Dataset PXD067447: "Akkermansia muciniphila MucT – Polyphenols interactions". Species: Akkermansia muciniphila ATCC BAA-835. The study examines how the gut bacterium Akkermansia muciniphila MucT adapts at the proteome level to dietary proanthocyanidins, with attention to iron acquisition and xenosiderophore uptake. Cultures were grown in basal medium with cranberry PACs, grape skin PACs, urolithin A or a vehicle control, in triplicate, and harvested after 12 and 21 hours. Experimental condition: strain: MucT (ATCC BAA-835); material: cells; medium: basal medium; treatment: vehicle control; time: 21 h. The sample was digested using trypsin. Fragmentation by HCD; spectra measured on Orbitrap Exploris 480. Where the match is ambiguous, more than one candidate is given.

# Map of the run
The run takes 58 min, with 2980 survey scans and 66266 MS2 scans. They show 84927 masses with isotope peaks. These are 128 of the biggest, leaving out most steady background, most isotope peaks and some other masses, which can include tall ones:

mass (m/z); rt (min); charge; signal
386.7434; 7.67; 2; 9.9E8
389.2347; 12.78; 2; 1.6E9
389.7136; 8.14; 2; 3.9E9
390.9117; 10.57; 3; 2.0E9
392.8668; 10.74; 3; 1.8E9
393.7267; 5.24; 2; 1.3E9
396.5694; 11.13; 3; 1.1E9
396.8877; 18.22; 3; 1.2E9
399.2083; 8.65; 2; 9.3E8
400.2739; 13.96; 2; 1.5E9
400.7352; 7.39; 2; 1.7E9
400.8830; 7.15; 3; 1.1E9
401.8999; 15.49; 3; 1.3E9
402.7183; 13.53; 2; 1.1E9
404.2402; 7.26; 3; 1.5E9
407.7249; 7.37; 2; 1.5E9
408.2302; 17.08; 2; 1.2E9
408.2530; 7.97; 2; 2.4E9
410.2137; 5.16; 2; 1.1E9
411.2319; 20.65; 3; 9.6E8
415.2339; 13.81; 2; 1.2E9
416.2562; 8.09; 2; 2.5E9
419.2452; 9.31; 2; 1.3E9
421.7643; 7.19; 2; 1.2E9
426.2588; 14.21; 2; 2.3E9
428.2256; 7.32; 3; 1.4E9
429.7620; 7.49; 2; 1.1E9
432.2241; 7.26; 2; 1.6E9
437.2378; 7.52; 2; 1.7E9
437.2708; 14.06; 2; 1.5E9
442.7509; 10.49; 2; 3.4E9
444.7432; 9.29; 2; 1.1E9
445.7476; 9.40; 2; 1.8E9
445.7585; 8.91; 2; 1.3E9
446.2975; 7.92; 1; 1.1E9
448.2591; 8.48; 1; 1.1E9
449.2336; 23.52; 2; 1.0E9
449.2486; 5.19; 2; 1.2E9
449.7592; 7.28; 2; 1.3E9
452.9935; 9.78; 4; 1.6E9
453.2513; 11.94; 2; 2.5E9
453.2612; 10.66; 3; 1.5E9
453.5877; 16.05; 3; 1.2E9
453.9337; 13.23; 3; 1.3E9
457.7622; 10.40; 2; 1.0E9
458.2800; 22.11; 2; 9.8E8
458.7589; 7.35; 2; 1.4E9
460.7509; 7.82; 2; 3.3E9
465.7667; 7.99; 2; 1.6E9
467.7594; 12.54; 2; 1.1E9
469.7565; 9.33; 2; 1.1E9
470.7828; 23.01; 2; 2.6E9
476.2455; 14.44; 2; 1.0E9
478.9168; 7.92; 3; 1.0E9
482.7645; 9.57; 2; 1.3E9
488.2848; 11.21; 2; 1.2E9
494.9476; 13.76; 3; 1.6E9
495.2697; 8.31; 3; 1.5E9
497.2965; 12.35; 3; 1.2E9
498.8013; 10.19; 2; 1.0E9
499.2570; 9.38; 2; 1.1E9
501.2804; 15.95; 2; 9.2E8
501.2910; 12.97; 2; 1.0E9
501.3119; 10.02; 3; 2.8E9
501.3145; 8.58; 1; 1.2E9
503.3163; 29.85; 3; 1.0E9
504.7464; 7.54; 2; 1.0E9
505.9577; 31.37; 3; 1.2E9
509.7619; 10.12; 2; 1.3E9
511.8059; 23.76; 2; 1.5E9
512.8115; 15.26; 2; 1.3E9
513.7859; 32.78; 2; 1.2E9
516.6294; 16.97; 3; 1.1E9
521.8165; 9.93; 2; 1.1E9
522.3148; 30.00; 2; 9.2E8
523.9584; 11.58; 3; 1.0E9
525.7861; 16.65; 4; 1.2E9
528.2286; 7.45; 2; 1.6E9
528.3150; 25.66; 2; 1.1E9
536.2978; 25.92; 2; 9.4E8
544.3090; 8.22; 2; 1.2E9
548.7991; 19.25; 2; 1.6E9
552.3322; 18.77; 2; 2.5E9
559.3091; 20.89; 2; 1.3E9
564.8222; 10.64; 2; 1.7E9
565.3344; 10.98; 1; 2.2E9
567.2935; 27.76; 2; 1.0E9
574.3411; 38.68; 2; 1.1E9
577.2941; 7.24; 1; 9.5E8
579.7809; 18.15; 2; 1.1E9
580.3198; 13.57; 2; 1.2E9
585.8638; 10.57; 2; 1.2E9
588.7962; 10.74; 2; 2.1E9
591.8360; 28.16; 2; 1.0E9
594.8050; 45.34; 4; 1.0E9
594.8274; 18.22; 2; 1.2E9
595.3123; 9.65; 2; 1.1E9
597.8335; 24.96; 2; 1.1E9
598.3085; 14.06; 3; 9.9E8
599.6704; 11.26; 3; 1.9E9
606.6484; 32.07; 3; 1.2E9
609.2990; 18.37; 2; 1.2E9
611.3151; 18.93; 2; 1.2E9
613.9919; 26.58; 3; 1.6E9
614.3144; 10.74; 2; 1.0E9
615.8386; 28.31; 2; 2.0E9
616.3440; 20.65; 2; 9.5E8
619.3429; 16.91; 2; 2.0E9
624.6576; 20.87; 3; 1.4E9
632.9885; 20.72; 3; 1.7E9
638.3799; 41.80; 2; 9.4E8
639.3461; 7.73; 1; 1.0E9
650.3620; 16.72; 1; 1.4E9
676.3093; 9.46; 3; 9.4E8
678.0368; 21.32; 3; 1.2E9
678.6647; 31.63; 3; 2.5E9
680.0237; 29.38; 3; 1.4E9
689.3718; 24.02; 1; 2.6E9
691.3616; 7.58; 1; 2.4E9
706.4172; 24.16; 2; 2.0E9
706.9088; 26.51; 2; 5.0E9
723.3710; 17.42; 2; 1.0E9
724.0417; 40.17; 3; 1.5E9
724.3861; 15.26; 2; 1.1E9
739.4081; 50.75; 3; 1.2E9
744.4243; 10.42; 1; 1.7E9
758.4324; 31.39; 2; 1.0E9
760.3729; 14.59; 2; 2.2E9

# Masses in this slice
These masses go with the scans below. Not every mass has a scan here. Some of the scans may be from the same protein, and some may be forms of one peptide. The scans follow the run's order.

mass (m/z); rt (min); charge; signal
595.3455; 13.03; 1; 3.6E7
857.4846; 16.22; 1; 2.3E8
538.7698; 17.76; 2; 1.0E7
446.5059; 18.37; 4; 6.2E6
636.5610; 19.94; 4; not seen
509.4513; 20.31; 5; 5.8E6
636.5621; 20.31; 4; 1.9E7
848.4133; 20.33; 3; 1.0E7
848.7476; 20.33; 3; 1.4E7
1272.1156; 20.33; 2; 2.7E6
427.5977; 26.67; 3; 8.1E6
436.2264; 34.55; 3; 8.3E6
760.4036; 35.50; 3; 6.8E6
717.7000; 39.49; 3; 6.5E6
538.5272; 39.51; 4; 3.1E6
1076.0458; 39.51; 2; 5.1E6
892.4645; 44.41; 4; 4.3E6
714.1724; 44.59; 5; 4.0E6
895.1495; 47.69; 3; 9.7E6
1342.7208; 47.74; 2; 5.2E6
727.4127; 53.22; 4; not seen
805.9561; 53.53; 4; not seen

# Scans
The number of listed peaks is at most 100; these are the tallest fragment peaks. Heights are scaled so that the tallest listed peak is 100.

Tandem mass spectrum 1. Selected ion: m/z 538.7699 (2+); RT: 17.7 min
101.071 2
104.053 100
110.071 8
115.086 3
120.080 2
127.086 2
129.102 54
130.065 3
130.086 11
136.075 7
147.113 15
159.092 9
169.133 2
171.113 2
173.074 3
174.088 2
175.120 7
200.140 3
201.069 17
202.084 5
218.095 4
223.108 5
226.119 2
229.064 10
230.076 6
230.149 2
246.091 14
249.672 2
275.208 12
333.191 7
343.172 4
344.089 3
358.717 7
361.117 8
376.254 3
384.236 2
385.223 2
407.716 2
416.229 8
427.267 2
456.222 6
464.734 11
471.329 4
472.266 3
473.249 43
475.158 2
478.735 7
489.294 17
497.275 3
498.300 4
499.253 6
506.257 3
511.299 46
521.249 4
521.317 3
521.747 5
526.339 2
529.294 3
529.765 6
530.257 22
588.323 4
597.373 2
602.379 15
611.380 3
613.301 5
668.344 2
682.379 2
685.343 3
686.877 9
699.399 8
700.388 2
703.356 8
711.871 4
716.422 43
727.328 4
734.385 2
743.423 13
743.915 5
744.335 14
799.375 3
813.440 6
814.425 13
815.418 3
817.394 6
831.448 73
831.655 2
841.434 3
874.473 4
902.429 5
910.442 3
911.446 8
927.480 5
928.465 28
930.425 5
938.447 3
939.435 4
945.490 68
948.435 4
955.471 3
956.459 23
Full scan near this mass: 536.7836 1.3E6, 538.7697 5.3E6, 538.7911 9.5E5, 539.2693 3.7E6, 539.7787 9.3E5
Explained peaks: {"y1": 147.113, "y2": 333.191, "y3": 489.294, "y4": 602.379, "y5": 716.422, "y5 2+": 358.717, "y6": 831.448, "y6 2+": 416.229, "y7": 945.490, "y7 2+": 473.249, "b2": 246.091, "b3": 361.117, "b4": 475.158, "b7": 930.425, "y1-H2O": 129.102, "y1-NH3": 130.086, "y3-NH3": 472.266, "y5-NH3": 699.399, "y6-H2O": 813.440, "y6-NH3": 814.425, "y6-NH3 2+": 407.716, "y7-H2O": 927.480, "y7-NH3": 928.465, "y7-NH3 2+": 464.734, "b2-NH3": 229.064, "b3-NH3": 344.089, "a2": 218.095, "a7": 902.429, "precursor-H2O 2+": 529.765, "precursor-NH3 2+": 530.257, "int. ND-CO": 202.084, "int. ND": 230.076, "int. NLR": 384.236, "Imm-M": 104.053, "Imm-W": 159.092}
Hits:
  MNDNLRWK - 0.99
Protein: Nucleotidyltransferase substrate binding protein, HI0074 family (Amuc_1690, B2UM64)

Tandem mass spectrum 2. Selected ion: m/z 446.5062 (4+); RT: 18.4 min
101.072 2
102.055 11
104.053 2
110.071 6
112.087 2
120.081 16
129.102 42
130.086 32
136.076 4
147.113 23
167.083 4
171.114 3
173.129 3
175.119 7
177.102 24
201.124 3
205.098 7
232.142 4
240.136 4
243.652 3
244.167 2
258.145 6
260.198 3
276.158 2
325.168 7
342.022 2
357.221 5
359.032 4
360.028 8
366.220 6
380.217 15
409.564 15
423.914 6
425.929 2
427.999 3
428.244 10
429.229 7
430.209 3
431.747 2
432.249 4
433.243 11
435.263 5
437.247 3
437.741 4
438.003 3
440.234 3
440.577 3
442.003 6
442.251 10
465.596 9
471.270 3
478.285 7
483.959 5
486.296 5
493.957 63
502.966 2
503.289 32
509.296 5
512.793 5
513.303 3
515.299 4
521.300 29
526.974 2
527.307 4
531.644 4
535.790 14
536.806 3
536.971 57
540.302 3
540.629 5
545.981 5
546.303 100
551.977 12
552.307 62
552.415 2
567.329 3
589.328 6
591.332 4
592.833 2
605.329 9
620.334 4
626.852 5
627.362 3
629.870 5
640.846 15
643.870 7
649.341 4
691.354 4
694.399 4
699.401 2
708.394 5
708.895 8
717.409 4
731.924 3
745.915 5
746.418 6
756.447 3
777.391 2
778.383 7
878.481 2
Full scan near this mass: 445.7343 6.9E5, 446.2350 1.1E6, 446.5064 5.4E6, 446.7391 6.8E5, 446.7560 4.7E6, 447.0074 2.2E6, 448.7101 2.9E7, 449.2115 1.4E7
Explained peaks: {"y1": 147.113, "y2": 276.158, "y4": 486.296, "y4 2+": 243.652, "y6 2+": 357.221, "y9 2+": 512.793, "y12 3+": 483.959, "y13 3+": 526.974, "y14 4+": 432.249, "b2": 205.098, "b6 2+": 380.217, "b9 2+": 535.790, "b10 3+": 409.564, "b11 3+": 433.243, "b12 3+": 465.596, "b13 3+": 503.289, "b14 3+": 546.303, "y1-H2O": 129.102, "y1-NH3": 130.086, "y2-H2O": 258.145, "y5-NH3": 540.302, "b10-NH3 2+": 605.329, "b11-NH3 2+": 640.846, "b13-NH3 2+": 745.915, "a2": 177.102, "precursor-H2O 4+": 442.003, "precursor-NH3 4+": 442.251, "Imm-E": 102.055, "Imm-R-NH3": 112.087, "Imm-F": 120.081, "y13 3+ isotope": 527.307, "b13-NH3 2+ isotope": 746.418}
Hits:
  GFELRRPVDRAPLEK - 0.99
Protein: Regulatory protein, FmdB family (Amuc_0556, B2UP24)

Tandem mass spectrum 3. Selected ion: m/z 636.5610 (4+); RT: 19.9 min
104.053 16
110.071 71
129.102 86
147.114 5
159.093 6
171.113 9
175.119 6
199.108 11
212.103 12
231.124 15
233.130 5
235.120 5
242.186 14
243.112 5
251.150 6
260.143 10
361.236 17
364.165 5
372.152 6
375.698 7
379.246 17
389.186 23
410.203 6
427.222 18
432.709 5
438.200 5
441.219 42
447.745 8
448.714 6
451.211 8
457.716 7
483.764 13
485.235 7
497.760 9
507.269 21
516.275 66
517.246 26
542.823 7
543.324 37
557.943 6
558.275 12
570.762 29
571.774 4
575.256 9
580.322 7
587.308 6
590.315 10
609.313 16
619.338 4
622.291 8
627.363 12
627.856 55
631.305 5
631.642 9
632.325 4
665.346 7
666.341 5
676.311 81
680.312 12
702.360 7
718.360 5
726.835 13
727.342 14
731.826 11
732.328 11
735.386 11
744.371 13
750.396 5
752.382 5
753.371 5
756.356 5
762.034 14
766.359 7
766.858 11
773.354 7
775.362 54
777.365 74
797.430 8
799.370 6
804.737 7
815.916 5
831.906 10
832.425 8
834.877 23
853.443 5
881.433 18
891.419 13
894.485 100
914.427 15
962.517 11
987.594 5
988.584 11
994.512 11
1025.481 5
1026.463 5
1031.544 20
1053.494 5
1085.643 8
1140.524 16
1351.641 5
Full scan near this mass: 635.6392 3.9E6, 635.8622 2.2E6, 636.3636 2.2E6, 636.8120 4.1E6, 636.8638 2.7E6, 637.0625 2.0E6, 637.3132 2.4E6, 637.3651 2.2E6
Explained peaks: {"y1": 175.119, "y6": 517.246, "y7": 680.312, "y8": 777.365, "y8 2+": 389.186, "y9": 914.427, "y9 2+": 457.716, "y11": 1140.524, "y11 2+": 570.762, "y13 2+": 676.311, "y13 3+": 451.211, "y14 2+": 726.835, "y15 2+": 775.362, "y16 2+": 831.906, "y21 3+": 762.034, "y21 4+": 571.774, "y22 3+": 804.737, "b2": 260.143, "b6": 744.371, "b7": 881.433, "b7 2+": 441.219, "b8": 994.512, "b8 2+": 497.760, "b12 2+": 702.360, "y15-H2O 2+": 766.359, "b6-NH3": 727.342, "b7-NH3 2+": 432.709, "int. PT-CO": 171.113, "int. PT": 199.108, "int. PN": 212.103, "int. HP": 235.120, "int. IH": 251.150, "int. PEH": 364.165, "int. NQE": 372.152, "int. PTPN": 410.203, "int. PNPE": 438.200, "int. NQEI": 485.235, "int. PNPEH": 575.256, "Imm-M": 104.053, "Imm-H": 110.071, "y15-H2O 2+ isotope": 766.858}
Hits:
  MKNQEIHLPTPNPEHPYGGGNGR - 0.99
Protein: Uncharacterized protein (Amuc_1219, B2URF9)
Likely interfering peptide: LKHPLQAYFR/2 at m/z 636.86, with b2 242.186, b3 379.246, y6 797.430, y7 894.485, y8 1031.544

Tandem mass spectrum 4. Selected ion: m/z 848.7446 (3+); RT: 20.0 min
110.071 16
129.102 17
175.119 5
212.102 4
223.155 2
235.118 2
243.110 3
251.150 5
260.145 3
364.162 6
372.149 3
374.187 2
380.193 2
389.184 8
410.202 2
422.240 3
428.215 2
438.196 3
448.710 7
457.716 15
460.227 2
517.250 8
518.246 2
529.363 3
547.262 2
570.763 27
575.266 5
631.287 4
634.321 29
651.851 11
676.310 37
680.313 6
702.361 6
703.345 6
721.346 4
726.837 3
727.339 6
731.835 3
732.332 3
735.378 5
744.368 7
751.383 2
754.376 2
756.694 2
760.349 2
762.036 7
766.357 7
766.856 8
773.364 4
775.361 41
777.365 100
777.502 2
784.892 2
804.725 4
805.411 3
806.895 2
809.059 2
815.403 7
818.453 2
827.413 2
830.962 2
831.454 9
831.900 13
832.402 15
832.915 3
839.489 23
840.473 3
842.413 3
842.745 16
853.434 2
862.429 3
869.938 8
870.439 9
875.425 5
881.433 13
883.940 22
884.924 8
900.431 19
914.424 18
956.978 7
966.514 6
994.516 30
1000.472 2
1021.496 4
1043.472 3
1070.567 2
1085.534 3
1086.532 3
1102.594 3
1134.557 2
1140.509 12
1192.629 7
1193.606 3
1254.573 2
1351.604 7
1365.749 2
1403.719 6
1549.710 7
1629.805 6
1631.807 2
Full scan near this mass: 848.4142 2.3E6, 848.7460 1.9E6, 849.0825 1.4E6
Explained peaks: {"y1": 175.119, "y5": 460.227, "y6": 517.250, "y7": 680.313, "y8": 777.365, "y8 2+": 389.184, "y9": 914.424, "y9 2+": 457.716, "y10": 1043.472, "y11": 1140.509, "y11 2+": 570.763, "y12": 1254.573, "y13": 1351.604, "y13 2+": 676.310, "y14 2+": 726.837, "y15": 1549.710, "y15 2+": 775.361, "y16 2+": 831.900, "y17 2+": 900.431, "y18 2+": 956.978, "y19 2+": 1021.496, "y20 2+": 1085.534, "y21 3+": 762.036, "b2": 260.145, "b3": 374.187, "b5": 631.287, "b6": 744.368, "b7": 881.433, "b8": 994.516, "b10": 1192.629, "b12": 1403.719, "b12 2+": 702.361, "b14": 1629.805, "b14 2+": 815.403, "b15 2+": 883.940, "y8-NH3": 760.349, "y15-H2O 2+": 766.357, "y15-NH3 2+": 766.856, "b4-NH3 2+": 243.110, "b6-NH3": 727.339, "b14-NH3 2+": 806.895, "b15-NH3 2+": 875.425, "a7": 853.434, "a8": 966.514, "precursor-H2O 3+": 842.413, "precursor-NH3 3+": 842.745, "int. PN": 212.102, "int. IH-CO": 223.155, "int. HP": 235.118, "int. IH": 251.150, "int. PEH": 364.162, "int. NQE": 372.149, "int. EIH": 380.193, "int. PTPN": 410.202, "int. PNPE": 438.196, "Imm-H": 110.071, "y16 2+ isotope": 832.402}
Hits:
  MKNQEIHLPTPNPEHPYGGGNGR with an M+1 precursor - 0.90
Protein: Uncharacterized protein (Amuc_1219, B2URF9)

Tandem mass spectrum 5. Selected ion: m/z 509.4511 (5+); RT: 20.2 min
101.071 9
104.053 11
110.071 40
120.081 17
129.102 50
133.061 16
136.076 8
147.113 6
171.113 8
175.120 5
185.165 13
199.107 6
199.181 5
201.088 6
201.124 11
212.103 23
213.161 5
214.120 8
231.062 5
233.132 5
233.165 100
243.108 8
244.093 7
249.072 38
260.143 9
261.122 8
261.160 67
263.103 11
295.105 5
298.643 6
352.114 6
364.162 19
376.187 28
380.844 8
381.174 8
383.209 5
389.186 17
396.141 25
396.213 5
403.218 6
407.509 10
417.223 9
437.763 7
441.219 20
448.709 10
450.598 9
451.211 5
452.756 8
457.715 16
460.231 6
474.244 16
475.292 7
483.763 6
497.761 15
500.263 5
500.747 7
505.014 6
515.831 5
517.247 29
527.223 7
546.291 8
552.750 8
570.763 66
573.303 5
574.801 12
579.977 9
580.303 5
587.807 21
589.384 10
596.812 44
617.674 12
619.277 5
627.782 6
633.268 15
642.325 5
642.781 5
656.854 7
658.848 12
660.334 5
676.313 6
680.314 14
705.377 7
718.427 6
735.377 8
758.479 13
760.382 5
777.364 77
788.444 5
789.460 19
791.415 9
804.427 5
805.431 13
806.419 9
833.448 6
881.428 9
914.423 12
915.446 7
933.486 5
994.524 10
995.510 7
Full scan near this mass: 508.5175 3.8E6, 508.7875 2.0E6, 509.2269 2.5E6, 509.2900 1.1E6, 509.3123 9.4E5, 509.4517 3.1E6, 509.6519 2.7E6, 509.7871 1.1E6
Same neutral mass as scan 3, at another charge and at about the same time. The peaks in common include that scan's y7, y8, y8 2+, y9, y9 2+, y11 2+, y13 2+ and y13 3+.
Explained peaks: {"y1": 175.120, "y5": 460.231, "y6": 517.247, "y7": 680.314, "y8": 777.364, "y8 2+": 389.186, "y9": 914.423, "y9 2+": 457.715, "y11 2+": 570.763, "y11 3+": 380.844, "y12 2+": 627.782, "y13 2+": 676.313, "y13 3+": 451.211, "b2": 260.143, "b7": 881.428, "b7 2+": 441.219, "b8": 994.524, "b8 2+": 497.761, "b9 2+": 546.291, "b10 2+": 596.812, "y12-NH3 2+": 619.277, "b10-H2O 2+": 587.807, "int. PEH": 364.162, "int. EHPY": 527.223, "Imm-Q": 101.071, "Imm-M": 104.053, "Imm-H": 110.071, "Imm-Y": 136.076, "y11 3+ isotope": 381.174}
Hits:
  MKNQEIHLPTPNPEHPYGGGNGR - 0.99
Protein: Uncharacterized protein (Amuc_1219, B2URF9)

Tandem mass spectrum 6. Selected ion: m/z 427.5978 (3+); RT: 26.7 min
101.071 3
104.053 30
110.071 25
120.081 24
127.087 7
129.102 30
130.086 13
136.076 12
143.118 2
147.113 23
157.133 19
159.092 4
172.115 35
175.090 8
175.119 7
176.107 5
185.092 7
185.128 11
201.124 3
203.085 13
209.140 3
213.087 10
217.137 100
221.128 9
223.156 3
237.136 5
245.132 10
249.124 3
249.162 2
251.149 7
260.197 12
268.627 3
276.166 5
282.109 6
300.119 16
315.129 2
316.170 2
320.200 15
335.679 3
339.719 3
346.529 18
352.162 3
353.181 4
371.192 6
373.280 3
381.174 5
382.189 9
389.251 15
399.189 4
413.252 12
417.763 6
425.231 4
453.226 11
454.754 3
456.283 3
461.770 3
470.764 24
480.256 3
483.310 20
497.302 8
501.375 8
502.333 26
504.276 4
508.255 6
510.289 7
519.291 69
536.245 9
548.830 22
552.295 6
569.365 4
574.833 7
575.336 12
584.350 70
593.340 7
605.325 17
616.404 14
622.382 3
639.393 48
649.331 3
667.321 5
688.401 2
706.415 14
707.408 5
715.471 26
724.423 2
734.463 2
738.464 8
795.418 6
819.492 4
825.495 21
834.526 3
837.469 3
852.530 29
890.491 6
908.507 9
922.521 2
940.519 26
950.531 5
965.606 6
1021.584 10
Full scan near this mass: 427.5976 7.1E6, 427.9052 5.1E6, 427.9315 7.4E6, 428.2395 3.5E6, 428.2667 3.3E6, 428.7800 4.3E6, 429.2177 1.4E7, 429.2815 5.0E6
Explained peaks: {"y1": 147.113, "y2": 260.197, "y3": 373.280, "y4": 501.375, "y5": 616.404, "y6": 715.471, "y7": 852.530, "y8": 965.606, "y8 2+": 483.310, "y9 2+": 548.830, "y10 2+": 584.350, "b2": 185.128, "b3": 316.170, "b8": 908.507, "b8 2+": 454.754, "b9": 1021.584, "y1-H2O": 129.102, "y1-NH3": 130.086, "y7-H2O": 834.526, "y7-H2O 2+": 417.763, "b8-H2O": 890.491, "a2": 157.133, "int. HVD": 352.162, "int. MIH": 382.189, "int. AMIH": 453.226, "int. VDKL": 456.283, "int. HVDK": 480.256, "Imm-M": 104.053, "Imm-H": 110.071}
Hits:
  IAMIHVDKLLK - 0.99
Protein: DNA polymerase I (polA, B2UNN5)
Likely interfering peptide: MIPDSVHLLTR/3 at m/z 427.90, with y1 175.119, b2 245.132, y2 276.166, y3 389.251, y4 502.333, y5 639.393, y6 738.464, y7 825.495, y8 940.519

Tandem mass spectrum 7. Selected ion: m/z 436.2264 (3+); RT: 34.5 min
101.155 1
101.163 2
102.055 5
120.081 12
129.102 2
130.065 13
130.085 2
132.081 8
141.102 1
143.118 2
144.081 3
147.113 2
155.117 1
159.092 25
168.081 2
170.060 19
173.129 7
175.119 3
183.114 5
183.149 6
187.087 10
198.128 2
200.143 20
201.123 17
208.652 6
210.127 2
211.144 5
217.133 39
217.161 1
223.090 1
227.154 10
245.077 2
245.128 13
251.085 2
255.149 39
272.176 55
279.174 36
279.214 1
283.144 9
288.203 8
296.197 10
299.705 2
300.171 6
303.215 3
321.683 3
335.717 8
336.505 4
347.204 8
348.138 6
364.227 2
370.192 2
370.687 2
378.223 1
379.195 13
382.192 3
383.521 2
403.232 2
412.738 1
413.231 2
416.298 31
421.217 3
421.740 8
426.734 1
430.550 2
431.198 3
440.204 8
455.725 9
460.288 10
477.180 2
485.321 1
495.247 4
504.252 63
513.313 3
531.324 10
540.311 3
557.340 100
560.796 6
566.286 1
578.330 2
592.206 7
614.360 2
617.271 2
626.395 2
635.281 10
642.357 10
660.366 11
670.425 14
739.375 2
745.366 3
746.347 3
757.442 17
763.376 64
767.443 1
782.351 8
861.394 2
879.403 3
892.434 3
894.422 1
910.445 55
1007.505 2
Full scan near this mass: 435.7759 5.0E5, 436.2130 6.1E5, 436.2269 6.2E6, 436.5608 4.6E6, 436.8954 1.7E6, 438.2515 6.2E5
Explained peaks: {"y1": 147.113, "y2": 303.215, "y3": 416.298, "y3 2+": 208.652, "y4": 531.324, "y5": 660.366, "y6": 763.376, "y6 2+": 382.192, "y7": 910.445, "y7 2+": 455.725, "y8": 1007.505, "y8 2+": 504.252, "y8 3+": 336.505, "y9 2+": 560.796, "b2": 300.171, "y1-H2O": 129.102, "y1-NH3": 130.085, "y4-H2O": 513.313, "y5-H2O": 642.357, "y5-H2O 2+": 321.683, "y6-H2O": 745.366, "y6-NH3": 746.347, "y7-H2O": 892.434, "y8-H2O 2+": 495.247, "a2": 272.176, "precursor-NH3 3+": 430.550, "int. LP-CO": 183.149, "int. LP": 211.144, "int. PF-CO": 217.133, "int. FC-CO": 223.090, "int. ED": 245.077, "int. PF": 245.128, "int. FC": 251.085, "int. PFC": 348.138, "int. PFCE": 477.180, "int. PFCED": 592.206, "Imm-E": 102.055, "Imm-F": 120.081, "Imm-W": 159.092}
Hits:
  WLPFCEDLRK - 0.80
  WLPFCEDIRK - 0.15
Leucine and isoleucine cannot be told apart here.
Protein: Uncharacterized protein (Amuc_1219, B2URF9)

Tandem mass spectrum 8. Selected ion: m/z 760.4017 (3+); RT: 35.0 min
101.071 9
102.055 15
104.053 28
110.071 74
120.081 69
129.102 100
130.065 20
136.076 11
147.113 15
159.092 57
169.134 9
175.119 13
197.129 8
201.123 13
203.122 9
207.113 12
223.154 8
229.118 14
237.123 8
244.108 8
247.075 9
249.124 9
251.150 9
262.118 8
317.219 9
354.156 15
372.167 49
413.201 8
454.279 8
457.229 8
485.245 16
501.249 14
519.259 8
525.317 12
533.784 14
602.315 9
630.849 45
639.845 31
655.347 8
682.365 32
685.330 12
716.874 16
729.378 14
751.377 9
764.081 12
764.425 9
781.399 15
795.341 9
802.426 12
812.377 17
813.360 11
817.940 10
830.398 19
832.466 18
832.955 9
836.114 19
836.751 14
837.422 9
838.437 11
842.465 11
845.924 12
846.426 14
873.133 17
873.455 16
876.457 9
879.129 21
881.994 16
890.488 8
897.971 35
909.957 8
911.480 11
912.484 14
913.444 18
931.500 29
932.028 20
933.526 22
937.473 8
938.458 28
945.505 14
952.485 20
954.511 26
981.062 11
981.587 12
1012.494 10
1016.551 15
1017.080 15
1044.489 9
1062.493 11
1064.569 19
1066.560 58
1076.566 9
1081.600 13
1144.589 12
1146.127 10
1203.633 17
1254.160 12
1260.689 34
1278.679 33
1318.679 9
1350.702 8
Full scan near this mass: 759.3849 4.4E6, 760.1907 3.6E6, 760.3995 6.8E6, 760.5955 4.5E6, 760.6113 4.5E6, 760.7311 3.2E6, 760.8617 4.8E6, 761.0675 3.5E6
Explained peaks: {"y1": 147.113, "y9": 1066.560, "y9 2+": 533.784, "y10": 1203.633, "y10 2+": 602.315, "y11": 1350.702, "y15 2+": 897.971, "y16 2+": 954.511, "y17 3+": 682.365, "b3": 372.167, "b4": 485.245, "b6": 729.378, "b9": 1076.566, "b16 2+": 937.473, "y1-H2O": 129.102, "y8-NH3": 952.485, "y12-NH3 2+": 716.874, "y16-H2O 2+": 945.505, "b3-H2O": 354.156, "b8-H2O": 911.480, "a2": 207.113, "Imm-E": 102.055, "Imm-M": 104.053, "Imm-H": 110.071, "Imm-F": 120.081, "Imm-Y": 136.076}
Hits:
  SFHIMLTVFHPETLYGMKK - 0.90
Protein: Uncharacterized protein (Amuc_1219, B2URF9)

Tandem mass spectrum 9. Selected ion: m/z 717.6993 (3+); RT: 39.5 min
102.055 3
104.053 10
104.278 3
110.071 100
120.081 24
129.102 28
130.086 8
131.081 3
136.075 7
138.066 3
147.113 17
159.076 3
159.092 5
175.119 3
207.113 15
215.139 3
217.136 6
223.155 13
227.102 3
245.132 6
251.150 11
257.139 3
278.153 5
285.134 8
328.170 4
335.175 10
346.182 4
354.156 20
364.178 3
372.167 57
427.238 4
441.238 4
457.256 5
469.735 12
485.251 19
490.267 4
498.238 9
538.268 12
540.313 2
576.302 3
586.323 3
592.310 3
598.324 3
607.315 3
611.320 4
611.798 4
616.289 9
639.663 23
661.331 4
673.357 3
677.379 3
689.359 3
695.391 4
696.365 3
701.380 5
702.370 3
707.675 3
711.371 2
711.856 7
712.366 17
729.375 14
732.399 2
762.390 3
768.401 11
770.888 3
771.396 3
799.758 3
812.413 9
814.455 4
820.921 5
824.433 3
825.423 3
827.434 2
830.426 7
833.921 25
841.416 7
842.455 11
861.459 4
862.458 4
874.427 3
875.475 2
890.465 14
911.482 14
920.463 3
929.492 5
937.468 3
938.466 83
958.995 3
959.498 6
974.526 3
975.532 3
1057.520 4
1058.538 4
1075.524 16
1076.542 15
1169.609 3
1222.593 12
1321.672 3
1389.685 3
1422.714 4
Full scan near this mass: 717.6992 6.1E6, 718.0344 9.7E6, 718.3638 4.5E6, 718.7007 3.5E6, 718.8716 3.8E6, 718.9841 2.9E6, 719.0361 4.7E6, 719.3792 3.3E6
Relative to scan 8, the neutral mass is about 128.11 Da lighter. The peaks in common include scan 8's b3, b4, b6, b16 2+ and y1. Shifted by that mass, divided by the ion's charge: that scan's y9 to 938.466 (y8 here), y9 2+ to 469.735 (y8 2+ here), y10 to 1075.524 (y9 here), y10 2+ to 538.268 (y9 2+ here), y11 to 1222.593 (y10 here).
Explained peaks: {"y1": 147.113, "y2": 278.153, "y3": 335.175, "y4": 498.238, "y5": 611.320, "y6": 712.366, "y7": 841.416, "y8": 938.466, "y8 2+": 469.735, "y9": 1075.524, "y9 2+": 538.268, "y10": 1222.593, "y10 2+": 611.798, "y11": 1321.672, "y11 2+": 661.331, "y12": 1422.714, "y12 2+": 711.856, "y13 2+": 768.401, "y14 2+": 833.921, "y15 2+": 890.465, "y16 2+": 958.995, "y16 3+": 639.663, "b3": 372.167, "b4": 485.251, "b5": 616.289, "b6": 729.375, "b7": 830.426, "b8": 929.492, "b10 2+": 607.315, "b13 2+": 770.888, "b14 2+": 827.434, "b16 2+": 937.468, "y1-H2O": 129.102, "y1-NH3": 130.086, "y8-H2O": 920.463, "y9-H2O": 1057.520, "b3-H2O": 354.156, "b6-H2O": 711.371, "b7-H2O": 812.413, "b8-H2O": 911.482, "b9-H2O": 1058.538, "a2": 207.113, "a4": 457.256, "a6": 701.380, "int. LT": 215.139, "int. IM-CO": 217.136, "int. HI-CO": 223.155, "int. PE": 227.102, "int. IM": 245.132, "int. HI": 251.150, "int. FH-CO": 257.139, "int. FH": 285.134, "int. MLT-H2O": 328.170, "int. MLT": 346.182, "int. PETL": 441.238, "Imm-E": 102.055, "Imm-M": 104.053, "Imm-H": 110.071, "Imm-F": 120.081, "Imm-Y": 136.075, "b13 2+ isotope": 771.396, "y16 2+ isotope": 959.498}
Hits:
  SFHIMLTVFHPETLYGMK - 0.99
Protein: Uncharacterized protein (Amuc_1219, B2URF9)

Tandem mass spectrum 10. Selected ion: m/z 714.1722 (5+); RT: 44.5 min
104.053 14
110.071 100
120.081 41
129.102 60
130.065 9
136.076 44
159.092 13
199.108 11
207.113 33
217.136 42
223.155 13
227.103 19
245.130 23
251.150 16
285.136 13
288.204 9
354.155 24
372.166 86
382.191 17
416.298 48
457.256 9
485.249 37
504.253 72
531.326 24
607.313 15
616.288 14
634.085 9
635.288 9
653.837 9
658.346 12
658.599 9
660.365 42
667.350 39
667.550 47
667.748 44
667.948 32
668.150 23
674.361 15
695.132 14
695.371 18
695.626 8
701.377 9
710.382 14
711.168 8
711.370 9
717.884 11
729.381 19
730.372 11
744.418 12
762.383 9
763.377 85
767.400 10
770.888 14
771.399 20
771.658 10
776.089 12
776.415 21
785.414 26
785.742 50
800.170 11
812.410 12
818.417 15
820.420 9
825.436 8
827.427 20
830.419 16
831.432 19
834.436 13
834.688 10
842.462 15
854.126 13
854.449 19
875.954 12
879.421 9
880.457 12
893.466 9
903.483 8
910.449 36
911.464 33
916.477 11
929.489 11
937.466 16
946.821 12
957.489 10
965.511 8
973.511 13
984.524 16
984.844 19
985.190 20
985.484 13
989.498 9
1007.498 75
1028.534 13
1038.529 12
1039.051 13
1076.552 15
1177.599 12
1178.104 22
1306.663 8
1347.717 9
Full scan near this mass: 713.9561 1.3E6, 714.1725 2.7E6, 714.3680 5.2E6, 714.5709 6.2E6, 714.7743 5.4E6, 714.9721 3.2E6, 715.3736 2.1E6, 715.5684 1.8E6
Against scan 8, the neutral mass is about 1287.64 Da heavier. Shared peaks include scan 8's b3, b4, b6, b9 and b16 2+. Shifted by that mass, divided by the ion's charge: scan 8's y9 2+ to 1177.599 (y19 2+ here).
Explained peaks: {"y3": 416.298, "y4": 531.326, "y5": 660.365, "y6": 763.377, "y6 2+": 382.191, "y7": 910.449, "y8": 1007.498, "y8 2+": 504.253, "y10": 1306.663, "y10 2+": 653.837, "y11 2+": 717.884, "y14 2+": 875.954, "y15 2+": 957.489, "y19 2+": 1177.599, "y19 3+": 785.414, "y23 3+": 946.821, "y24 3+": 984.524, "y27 5+": 667.350, "b3": 372.166, "b4": 485.249, "b5": 616.288, "b6": 729.381, "b7": 830.419, "b8": 929.489, "b9": 1076.552, "b10 2+": 607.313, "b13 2+": 770.888, "b14 2+": 827.427, "b16 2+": 937.466, "b21 3+": 854.126, "y1-H2O": 129.102, "y8-H2O": 989.498, "b3-H2O": 354.155, "b6-H2O": 711.370, "b7-H2O": 812.410, "b14-H2O 2+": 818.417, "a2": 207.113, "a4": 457.256, "a6": 701.377, "int. PE-CO": 199.108, "int. IM-CO": 217.136, "int. HI-CO": 223.155, "int. PE": 227.103, "int. IM": 245.130, "int. HI": 251.150, "int. FH": 285.136, "Imm-M": 104.053, "Imm-H": 110.071, "Imm-F": 120.081, "Imm-Y": 136.076, "Imm-W": 159.092, "y27 5+ isotope": 667.550, "y27 5+ 2nd isotope": 667.748, "y27 5+ 3rd isotope": 667.948, "y19 3+ isotope": 785.742, "y19 2+ isotope": 1178.104}
Hits:
  SFHIMLTVFHPETLYGMKKWLPFCEDLRK - 0.99
Protein: Uncharacterized protein (Amuc_1219, B2URF9)

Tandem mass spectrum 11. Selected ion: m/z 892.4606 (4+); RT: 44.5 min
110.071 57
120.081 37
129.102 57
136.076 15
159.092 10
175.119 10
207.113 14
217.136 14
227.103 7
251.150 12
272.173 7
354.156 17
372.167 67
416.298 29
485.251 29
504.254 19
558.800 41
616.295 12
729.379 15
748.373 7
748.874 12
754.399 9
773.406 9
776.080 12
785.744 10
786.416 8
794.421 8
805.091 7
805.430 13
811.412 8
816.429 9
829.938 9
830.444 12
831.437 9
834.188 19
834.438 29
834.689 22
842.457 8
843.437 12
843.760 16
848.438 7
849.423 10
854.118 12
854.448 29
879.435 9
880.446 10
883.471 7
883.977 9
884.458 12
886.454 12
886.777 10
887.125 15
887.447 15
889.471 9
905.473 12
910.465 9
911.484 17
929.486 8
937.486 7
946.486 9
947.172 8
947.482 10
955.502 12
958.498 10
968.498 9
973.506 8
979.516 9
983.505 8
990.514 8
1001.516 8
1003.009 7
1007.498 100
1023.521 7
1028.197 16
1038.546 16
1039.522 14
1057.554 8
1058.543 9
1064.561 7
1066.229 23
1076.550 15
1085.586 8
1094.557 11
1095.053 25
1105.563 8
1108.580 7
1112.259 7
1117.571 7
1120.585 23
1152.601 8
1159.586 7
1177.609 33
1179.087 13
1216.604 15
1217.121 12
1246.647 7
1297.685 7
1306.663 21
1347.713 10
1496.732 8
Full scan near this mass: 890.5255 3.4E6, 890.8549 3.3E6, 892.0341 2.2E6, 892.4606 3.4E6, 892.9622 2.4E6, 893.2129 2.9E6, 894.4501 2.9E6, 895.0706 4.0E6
The same neutral mass as scan 10, in a different charge state and at about the same time. The peaks in common include scan 10's b9, b16 2+, b21 3+, y3, y8, y8 2+, y10 and y19 2+.
Explained peaks: {"y3": 416.298, "y8": 1007.498, "y8 2+": 504.254, "y9": 1120.585, "y10": 1306.663, "y17 2+": 1064.561, "y19 2+": 1177.609, "y25 3+": 1028.197, "b3": 372.167, "b4": 485.251, "b5": 616.295, "b6": 729.379, "b8": 929.486, "b9": 1076.550, "b16 2+": 937.486, "b19 3+": 754.399, "b20 3+": 816.429, "b21 3+": 854.118, "b22 3+": 886.454, "y1-H2O": 129.102, "y12-NH3 2+": 773.406, "b3-H2O": 354.156, "b8-H2O": 911.484, "b9-H2O": 1058.543, "a2": 207.113, "int. PE": 227.103, "int. HI": 251.150, "Imm-H": 110.071, "Imm-F": 120.081, "Imm-Y": 136.076, "Imm-W": 159.092, "b21 3+ isotope": 854.448}
Hits:
  SFHIMLTVFHPETLYGMKKWLPFCEDLRK - 0.99
Protein: Uncharacterized protein (Amuc_1219, B2URF9)

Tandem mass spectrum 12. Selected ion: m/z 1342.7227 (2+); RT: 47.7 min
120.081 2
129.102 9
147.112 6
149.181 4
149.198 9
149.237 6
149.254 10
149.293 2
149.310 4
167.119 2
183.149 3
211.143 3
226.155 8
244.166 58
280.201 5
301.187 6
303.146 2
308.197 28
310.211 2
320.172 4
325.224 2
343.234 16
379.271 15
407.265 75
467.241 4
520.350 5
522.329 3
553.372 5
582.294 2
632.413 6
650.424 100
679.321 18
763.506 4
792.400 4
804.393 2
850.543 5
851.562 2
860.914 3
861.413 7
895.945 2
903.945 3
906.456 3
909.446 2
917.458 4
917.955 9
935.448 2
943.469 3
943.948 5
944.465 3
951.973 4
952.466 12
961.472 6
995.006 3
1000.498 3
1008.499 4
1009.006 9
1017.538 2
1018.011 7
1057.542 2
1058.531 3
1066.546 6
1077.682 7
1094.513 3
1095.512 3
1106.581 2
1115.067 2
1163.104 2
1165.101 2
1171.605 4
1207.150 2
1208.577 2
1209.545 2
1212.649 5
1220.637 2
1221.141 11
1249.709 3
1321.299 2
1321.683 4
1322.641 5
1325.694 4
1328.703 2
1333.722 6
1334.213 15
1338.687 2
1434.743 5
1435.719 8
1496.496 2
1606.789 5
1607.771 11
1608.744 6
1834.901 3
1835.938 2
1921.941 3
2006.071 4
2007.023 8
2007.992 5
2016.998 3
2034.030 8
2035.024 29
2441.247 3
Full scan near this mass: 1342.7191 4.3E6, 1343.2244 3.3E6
Explained peaks: {"y1": 147.112, "y2": 244.166, "y3": 343.234, "y5": 553.372, "y6": 650.424, "y7": 763.506, "y8": 850.543, "y10": 1077.682, "y12": 1249.709, "y19": 2006.071, "b2": 320.172, "b3": 467.241, "b5": 679.321, "b6": 792.400, "b7": 906.456, "b9": 1094.513, "b10": 1209.545, "b11": 1322.641, "b12": 1435.719, "b14": 1607.771, "b14 2+": 804.393, "b15 2+": 861.413, "b16": 1834.901, "b16 2+": 917.955, "b17": 1921.941, "b17 2+": 961.472, "b18": 2035.024, "b18 2+": 1018.011, "b19 2+": 1066.546, "b20 2+": 1115.067, "b21 2+": 1171.605, "b22": 2441.247, "b22 2+": 1221.141, "y1-H2O": 129.102, "y2-H2O": 226.155, "y3-H2O": 325.224, "b2-NH3": 303.146, "b16-NH3 2+": 909.446, "b17-H2O 2+": 952.466, "b18-H2O": 2016.998, "b18-H2O 2+": 1009.006, "b19-H2O 2+": 1057.542, "b21-NH3 2+": 1163.104, "b22-NH3 2+": 1212.649, "a18": 2007.023, "precursor-H2O 2+": 1333.722, "precursor-NH3 2+": 1334.213, "int. LPP": 308.197, "int. PPIV": 407.265, "Imm-F": 120.081, "b9 isotope": 1095.512}
Hits:
  YRFPDINGMN(+0.98)LLGDNISLPPIVPK - 0.70
  YRFPDIN(+0.98)GMNLLGDNISLPPIVPK - 0.05
Too few site-determining ions to place the modification firmly.
Protein: Uncharacterized protein (Amuc_1219, B2URF9), if the peptide is right

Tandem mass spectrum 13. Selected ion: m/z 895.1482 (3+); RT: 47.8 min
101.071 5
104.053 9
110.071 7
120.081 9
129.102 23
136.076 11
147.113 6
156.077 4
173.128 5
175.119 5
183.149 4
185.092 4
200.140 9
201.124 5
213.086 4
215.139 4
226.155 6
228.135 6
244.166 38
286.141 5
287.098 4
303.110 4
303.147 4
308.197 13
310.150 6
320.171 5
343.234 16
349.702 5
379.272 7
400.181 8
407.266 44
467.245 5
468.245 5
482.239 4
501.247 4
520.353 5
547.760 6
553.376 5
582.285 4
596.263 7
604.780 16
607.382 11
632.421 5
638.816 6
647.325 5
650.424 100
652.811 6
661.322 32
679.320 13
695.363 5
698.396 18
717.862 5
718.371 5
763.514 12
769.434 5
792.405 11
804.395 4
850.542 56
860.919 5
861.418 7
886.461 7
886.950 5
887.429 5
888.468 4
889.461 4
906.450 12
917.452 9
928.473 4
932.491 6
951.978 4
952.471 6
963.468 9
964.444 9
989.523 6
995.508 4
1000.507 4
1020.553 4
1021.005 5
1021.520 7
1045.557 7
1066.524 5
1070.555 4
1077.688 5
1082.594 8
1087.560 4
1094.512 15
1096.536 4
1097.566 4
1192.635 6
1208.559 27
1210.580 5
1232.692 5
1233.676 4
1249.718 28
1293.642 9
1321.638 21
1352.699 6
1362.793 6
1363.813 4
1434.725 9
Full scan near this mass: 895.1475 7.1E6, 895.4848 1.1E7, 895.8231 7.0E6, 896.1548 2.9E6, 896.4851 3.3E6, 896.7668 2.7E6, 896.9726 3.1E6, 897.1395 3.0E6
Explained peaks: {"y1": 147.113, "y2": 244.166, "y3": 343.234, "y5": 553.376, "y6": 650.424, "y7": 763.514, "y8": 850.542, "y12": 1249.718, "y13": 1362.793, "b2": 320.171, "b3": 467.245, "b5": 679.320, "b6": 792.405, "b7": 906.450, "b8": 963.468, "b8 2+": 482.239, "b9": 1094.512, "b9 2+": 547.760, "b10": 1208.559, "b10 2+": 604.780, "b11": 1321.638, "b11 2+": 661.322, "b12": 1434.725, "b12 2+": 717.862, "b16 2+": 917.452, "y1-H2O": 129.102, "y2-H2O": 226.155, "y12-NH3": 1232.692, "b2-NH3": 303.147, "b10-NH3 2+": 596.263, "b11-NH3 2+": 652.811, "a11": 1293.642, "int. IS-CO": 173.128, "int. PD-CO": 185.092, "int. IN-CO": 200.140, "int. IS": 201.124, "int. PD": 213.086, "int. IN": 228.135, "int. LGD": 286.141, "int. GDN": 287.098, "int. NGM": 303.110, "int. LPP": 308.197, "int. DING": 400.181, "int. PPIV": 407.266, "Imm-M": 104.053, "Imm-F": 120.081, "Imm-Y": 136.076}
Hits:
  YRFPDINGMNLLGDNISLPPIVPK - 0.99
Protein: Uncharacterized protein (Amuc_1219, B2URF9)

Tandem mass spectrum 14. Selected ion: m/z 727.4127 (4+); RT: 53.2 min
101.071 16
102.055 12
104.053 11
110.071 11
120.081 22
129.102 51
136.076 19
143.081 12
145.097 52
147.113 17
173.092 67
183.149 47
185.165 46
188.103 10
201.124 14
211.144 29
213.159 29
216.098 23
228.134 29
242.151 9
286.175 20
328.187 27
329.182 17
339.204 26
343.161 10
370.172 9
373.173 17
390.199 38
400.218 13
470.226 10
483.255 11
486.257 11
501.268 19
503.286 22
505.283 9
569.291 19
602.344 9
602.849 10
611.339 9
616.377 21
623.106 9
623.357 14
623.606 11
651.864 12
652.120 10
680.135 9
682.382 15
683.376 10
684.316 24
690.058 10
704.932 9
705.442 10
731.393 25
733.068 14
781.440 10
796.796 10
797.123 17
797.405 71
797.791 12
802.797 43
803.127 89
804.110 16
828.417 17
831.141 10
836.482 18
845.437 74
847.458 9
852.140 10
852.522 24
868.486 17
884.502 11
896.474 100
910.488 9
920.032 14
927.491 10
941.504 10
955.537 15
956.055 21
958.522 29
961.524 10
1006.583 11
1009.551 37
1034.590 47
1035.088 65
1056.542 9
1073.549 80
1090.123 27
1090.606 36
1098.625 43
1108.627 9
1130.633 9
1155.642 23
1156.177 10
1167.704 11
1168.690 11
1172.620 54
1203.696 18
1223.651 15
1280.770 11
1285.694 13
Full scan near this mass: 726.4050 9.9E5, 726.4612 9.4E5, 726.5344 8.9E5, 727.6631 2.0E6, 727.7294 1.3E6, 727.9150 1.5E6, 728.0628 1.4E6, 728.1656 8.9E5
Explained peaks: {"y1": 147.113, "y7": 852.522, "y10": 1167.704, "y11": 1280.770, "y12 2+": 704.932, "y15 2+": 884.502, "y16 2+": 920.032, "y17 2+": 955.537, "y19 2+": 1034.590, "y19 3+": 690.058, "y20 2+": 1098.625, "y22 2+": 1203.696, "y22 3+": 802.797, "y23 3+": 836.482, "b2": 173.092, "b3": 286.175, "b4": 400.218, "b5": 501.268, "b9": 896.474, "b21 3+": 731.393, "y1-H2O": 129.102, "y20-NH3 2+": 1090.123, "b5-H2O": 483.255, "a2": 145.097, "a9": 868.486, "int. INT": 329.182, "int. PIQ": 339.204, "Imm-Q": 101.071, "Imm-M": 104.053, "Imm-H": 110.071, "y22 3+ isotope": 803.127, "y19 2+ isotope": 1035.088}
Hits:
  TAINTPIQGTAADMIKIAMIHVDKLLK - 0.99
Protein: DNA polymerase I (polA, B2UNN5)
Likely interfering peptide: IVDPVSGEVIVDINDLINEK/3 at m/z 727.73, with b2 213.159, b3 328.187, y3 390.199, b6 611.339, b8 797.405, y7 845.437, y8 958.522, b10 1009.551, y9 1073.549, b11 1108.627, y10 1172.620, b12 1223.651, y11 1285.694

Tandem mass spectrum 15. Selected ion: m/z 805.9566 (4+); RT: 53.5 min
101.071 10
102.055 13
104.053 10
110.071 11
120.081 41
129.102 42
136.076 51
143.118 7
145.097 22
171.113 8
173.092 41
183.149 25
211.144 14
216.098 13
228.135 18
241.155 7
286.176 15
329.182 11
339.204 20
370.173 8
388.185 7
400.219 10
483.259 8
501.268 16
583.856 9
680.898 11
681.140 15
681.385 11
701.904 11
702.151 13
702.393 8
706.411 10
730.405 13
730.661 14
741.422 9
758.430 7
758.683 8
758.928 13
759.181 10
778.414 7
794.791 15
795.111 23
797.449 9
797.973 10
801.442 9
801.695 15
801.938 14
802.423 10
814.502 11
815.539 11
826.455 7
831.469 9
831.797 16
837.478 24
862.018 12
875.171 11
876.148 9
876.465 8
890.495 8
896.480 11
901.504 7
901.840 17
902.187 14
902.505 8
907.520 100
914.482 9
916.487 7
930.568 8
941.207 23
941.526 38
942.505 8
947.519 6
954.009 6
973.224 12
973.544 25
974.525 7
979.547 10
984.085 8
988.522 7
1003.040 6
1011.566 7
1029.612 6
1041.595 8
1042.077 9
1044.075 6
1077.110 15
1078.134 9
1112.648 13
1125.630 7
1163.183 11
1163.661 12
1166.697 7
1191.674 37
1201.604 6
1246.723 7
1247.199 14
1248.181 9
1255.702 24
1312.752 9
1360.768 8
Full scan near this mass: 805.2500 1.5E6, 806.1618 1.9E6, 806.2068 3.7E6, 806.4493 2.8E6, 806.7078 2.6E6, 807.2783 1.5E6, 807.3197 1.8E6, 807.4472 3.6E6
Relative to scan 14, this peptide measures about 314.18 Da heavier. The peaks in common include scan 14's b2, b3, b4, b5 and b9. Moved by the same mass, divided by the ion's charge: that scan's y7 to 1166.697 (y10 here), y12 2+ to 862.018 (y15 2+ here), y15 2+ to 1041.595 (y18 2+ here), y16 2+ to 1077.110 (y19 2+ here), y17 2+ to 1112.648 (y20 2+ here).
Explained peaks: {"y7": 815.539, "y8": 930.568, "y10": 1166.697, "y10 2+": 583.856, "y13 2+": 741.422, "y14 2+": 797.973, "y15 2+": 862.018, "y17 2+": 984.085, "y18 2+": 1041.595, "y19 2+": 1077.110, "y20 2+": 1112.648, "y21 2+": 1163.183, "y22 2+": 1191.674, "y22 3+": 794.791, "y23 2+": 1255.702, "y23 3+": 837.478, "y24 3+": 875.171, "y25 2+": 1360.768, "y25 3+": 907.520, "y26 3+": 941.207, "b2": 173.092, "b3": 286.176, "b4": 400.219, "b5": 501.268, "b9": 896.480, "y23-NH3 2+": 1247.199, "b5-H2O": 483.259, "a2": 145.097, "precursor-H2O 4+": 801.442, "precursor-NH3 4+": 801.695, "int. INT": 329.182, "int. PIQ": 339.204, "Imm-Q": 101.071, "Imm-M": 104.053, "Imm-H": 110.071}
Hits:
  TAINTPIQGTAADMIKIAMIHVDKLLKGTR - 0.99
Protein: DNA polymerase I (polA, B2UNN5)

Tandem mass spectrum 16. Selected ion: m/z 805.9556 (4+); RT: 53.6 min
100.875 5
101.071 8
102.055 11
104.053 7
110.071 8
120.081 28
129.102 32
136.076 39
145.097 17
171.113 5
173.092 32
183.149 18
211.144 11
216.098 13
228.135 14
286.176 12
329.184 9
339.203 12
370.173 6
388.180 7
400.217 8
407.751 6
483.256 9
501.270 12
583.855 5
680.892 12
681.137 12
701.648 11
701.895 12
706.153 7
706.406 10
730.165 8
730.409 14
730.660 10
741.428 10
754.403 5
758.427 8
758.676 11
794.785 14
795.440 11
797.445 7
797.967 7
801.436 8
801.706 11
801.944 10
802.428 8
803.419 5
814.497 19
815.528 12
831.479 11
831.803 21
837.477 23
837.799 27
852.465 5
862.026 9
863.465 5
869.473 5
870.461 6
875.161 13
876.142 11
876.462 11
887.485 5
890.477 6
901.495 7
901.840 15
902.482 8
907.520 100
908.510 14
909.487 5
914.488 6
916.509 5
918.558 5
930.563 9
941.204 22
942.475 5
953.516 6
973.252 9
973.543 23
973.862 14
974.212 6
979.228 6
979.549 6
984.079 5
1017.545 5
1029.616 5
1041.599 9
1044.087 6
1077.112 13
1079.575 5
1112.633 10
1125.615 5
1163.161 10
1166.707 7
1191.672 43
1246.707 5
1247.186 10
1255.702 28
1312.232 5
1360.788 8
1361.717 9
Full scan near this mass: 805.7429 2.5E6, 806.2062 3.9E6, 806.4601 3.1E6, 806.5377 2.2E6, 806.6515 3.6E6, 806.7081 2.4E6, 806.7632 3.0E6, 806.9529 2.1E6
The same precursor as scan 15 and at about the same time. The peaks in common include that scan's y22 2+, y22 3+, y23 2+, y23 3+, y24 3+, y25 2+, y25 3+ and y26 3+.
Explained peaks: {"y8": 930.563, "y10": 1166.707, "y10 2+": 583.855, "y13 2+": 741.428, "y14 2+": 797.967, "y15 2+": 862.026, "y16 2+": 918.558, "y17 2+": 984.079, "y18 2+": 1041.599, "y19 2+": 1077.112, "y20 2+": 1112.633, "y21 2+": 1163.161, "y22 2+": 1191.672, "y22 3+": 794.785, "y23 2+": 1255.702, "y23 3+": 837.477, "y24 2+": 1312.232, "y24 3+": 875.161, "y25 2+": 1360.788, "y25 3+": 907.520, "y26 3+": 941.204, "y27 3+": 979.228, "b2": 173.092, "b3": 286.176, "b4": 400.217, "b5": 501.270, "b17 2+": 870.461, "y23-H2O 2+": 1246.707, "y23-NH3 2+": 1247.186, "b5-H2O": 483.256, "a2": 145.097, "precursor-H2O 4+": 801.436, "precursor-NH3 4+": 801.706, "int. PI-CO": 183.149, "int. PI": 211.144, "int. NT": 216.098, "int. IN": 228.135, "int. INT": 329.184, "int. PIQ": 339.203, "Imm-Q": 101.071, "Imm-M": 104.053, "Imm-H": 110.071}
Hits:
  TAINTPIQGTAADMIKIAMIHVDKLLKGTR - 0.99
Protein: DNA polymerase I (polA, B2UNN5)

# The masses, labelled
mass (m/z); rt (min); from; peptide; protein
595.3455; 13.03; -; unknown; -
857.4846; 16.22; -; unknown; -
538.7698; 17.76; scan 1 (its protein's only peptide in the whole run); MNDNLRWK; Nucleotidyltransferase substrate binding protein, HI0074 family (B2UM64) (rests on one peptide)
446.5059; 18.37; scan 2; GFELRRPVDRAPLEK; Regulatory protein, FmdB family (B2UP24)
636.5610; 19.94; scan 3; MKNQEIHLPTPNPEHPYGGGNGR; Uncharacterized protein (B2URF9)
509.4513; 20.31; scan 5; MKNQEIHLPTPNPEHPYGGGNGR; Uncharacterized protein (B2URF9)
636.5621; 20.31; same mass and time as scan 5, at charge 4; MKNQEIHLPTPNPEHPYGGGNGR; Uncharacterized protein (B2URF9)
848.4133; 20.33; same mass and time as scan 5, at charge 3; MKNQEIHLPTPNPEHPYGGGNGR; Uncharacterized protein (B2URF9)
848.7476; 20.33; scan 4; MKNQEIHLPTPNPEHPYGGGNGR with an M+1 precursor; Uncharacterized protein (B2URF9)
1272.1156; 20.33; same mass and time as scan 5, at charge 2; MKNQEIHLPTPNPEHPYGGGNGR; Uncharacterized protein (B2URF9)
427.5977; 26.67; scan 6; IAMIHVDKLLK; polA
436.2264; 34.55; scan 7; WLPFCEDLRK (I or L uncertain); Uncharacterized protein (B2URF9)
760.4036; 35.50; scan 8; SFHIMLTVFHPETLYGMKK; Uncharacterized protein (B2URF9)
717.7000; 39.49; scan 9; SFHIMLTVFHPETLYGMK; Uncharacterized protein (B2URF9)
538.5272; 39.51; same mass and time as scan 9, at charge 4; SFHIMLTVFHPETLYGMK; Uncharacterized protein (B2URF9)
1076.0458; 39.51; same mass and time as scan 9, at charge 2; SFHIMLTVFHPETLYGMK; Uncharacterized protein (B2URF9)
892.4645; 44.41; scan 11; SFHIMLTVFHPETLYGMKKWLPFCEDLRK; Uncharacterized protein (B2URF9)
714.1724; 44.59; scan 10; SFHIMLTVFHPETLYGMKKWLPFCEDLRK; Uncharacterized protein (B2URF9)
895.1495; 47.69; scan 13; YRFPDINGMNLLGDNISLPPIVPK; Uncharacterized protein (B2URF9)
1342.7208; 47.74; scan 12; YRFPDINGMN(+0.98)LLGDNISLPPIVPK (uncertain); Uncharacterized protein (B2URF9), if the peptide is right
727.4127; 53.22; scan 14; TAINTPIQGTAADMIKIAMIHVDKLLK; polA
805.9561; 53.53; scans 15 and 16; TAINTPIQGTAADMIKIAMIHVDKLLKGTR; polA

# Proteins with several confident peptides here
- Scans 3, 4, 5, 7, 8, 9, 10, 11 and 13: 6 peptides of Uncharacterized protein (Amuc_1219, B2URF9). These scans cover residues 1-76 of its 187 residues. Scan 12 may belong here too.
- Scans 6, 14, 15 and 16: 3 peptides of DNA polymerase I (polA, B2UNN5). These scans cover residues 860-889 of its 945 residues.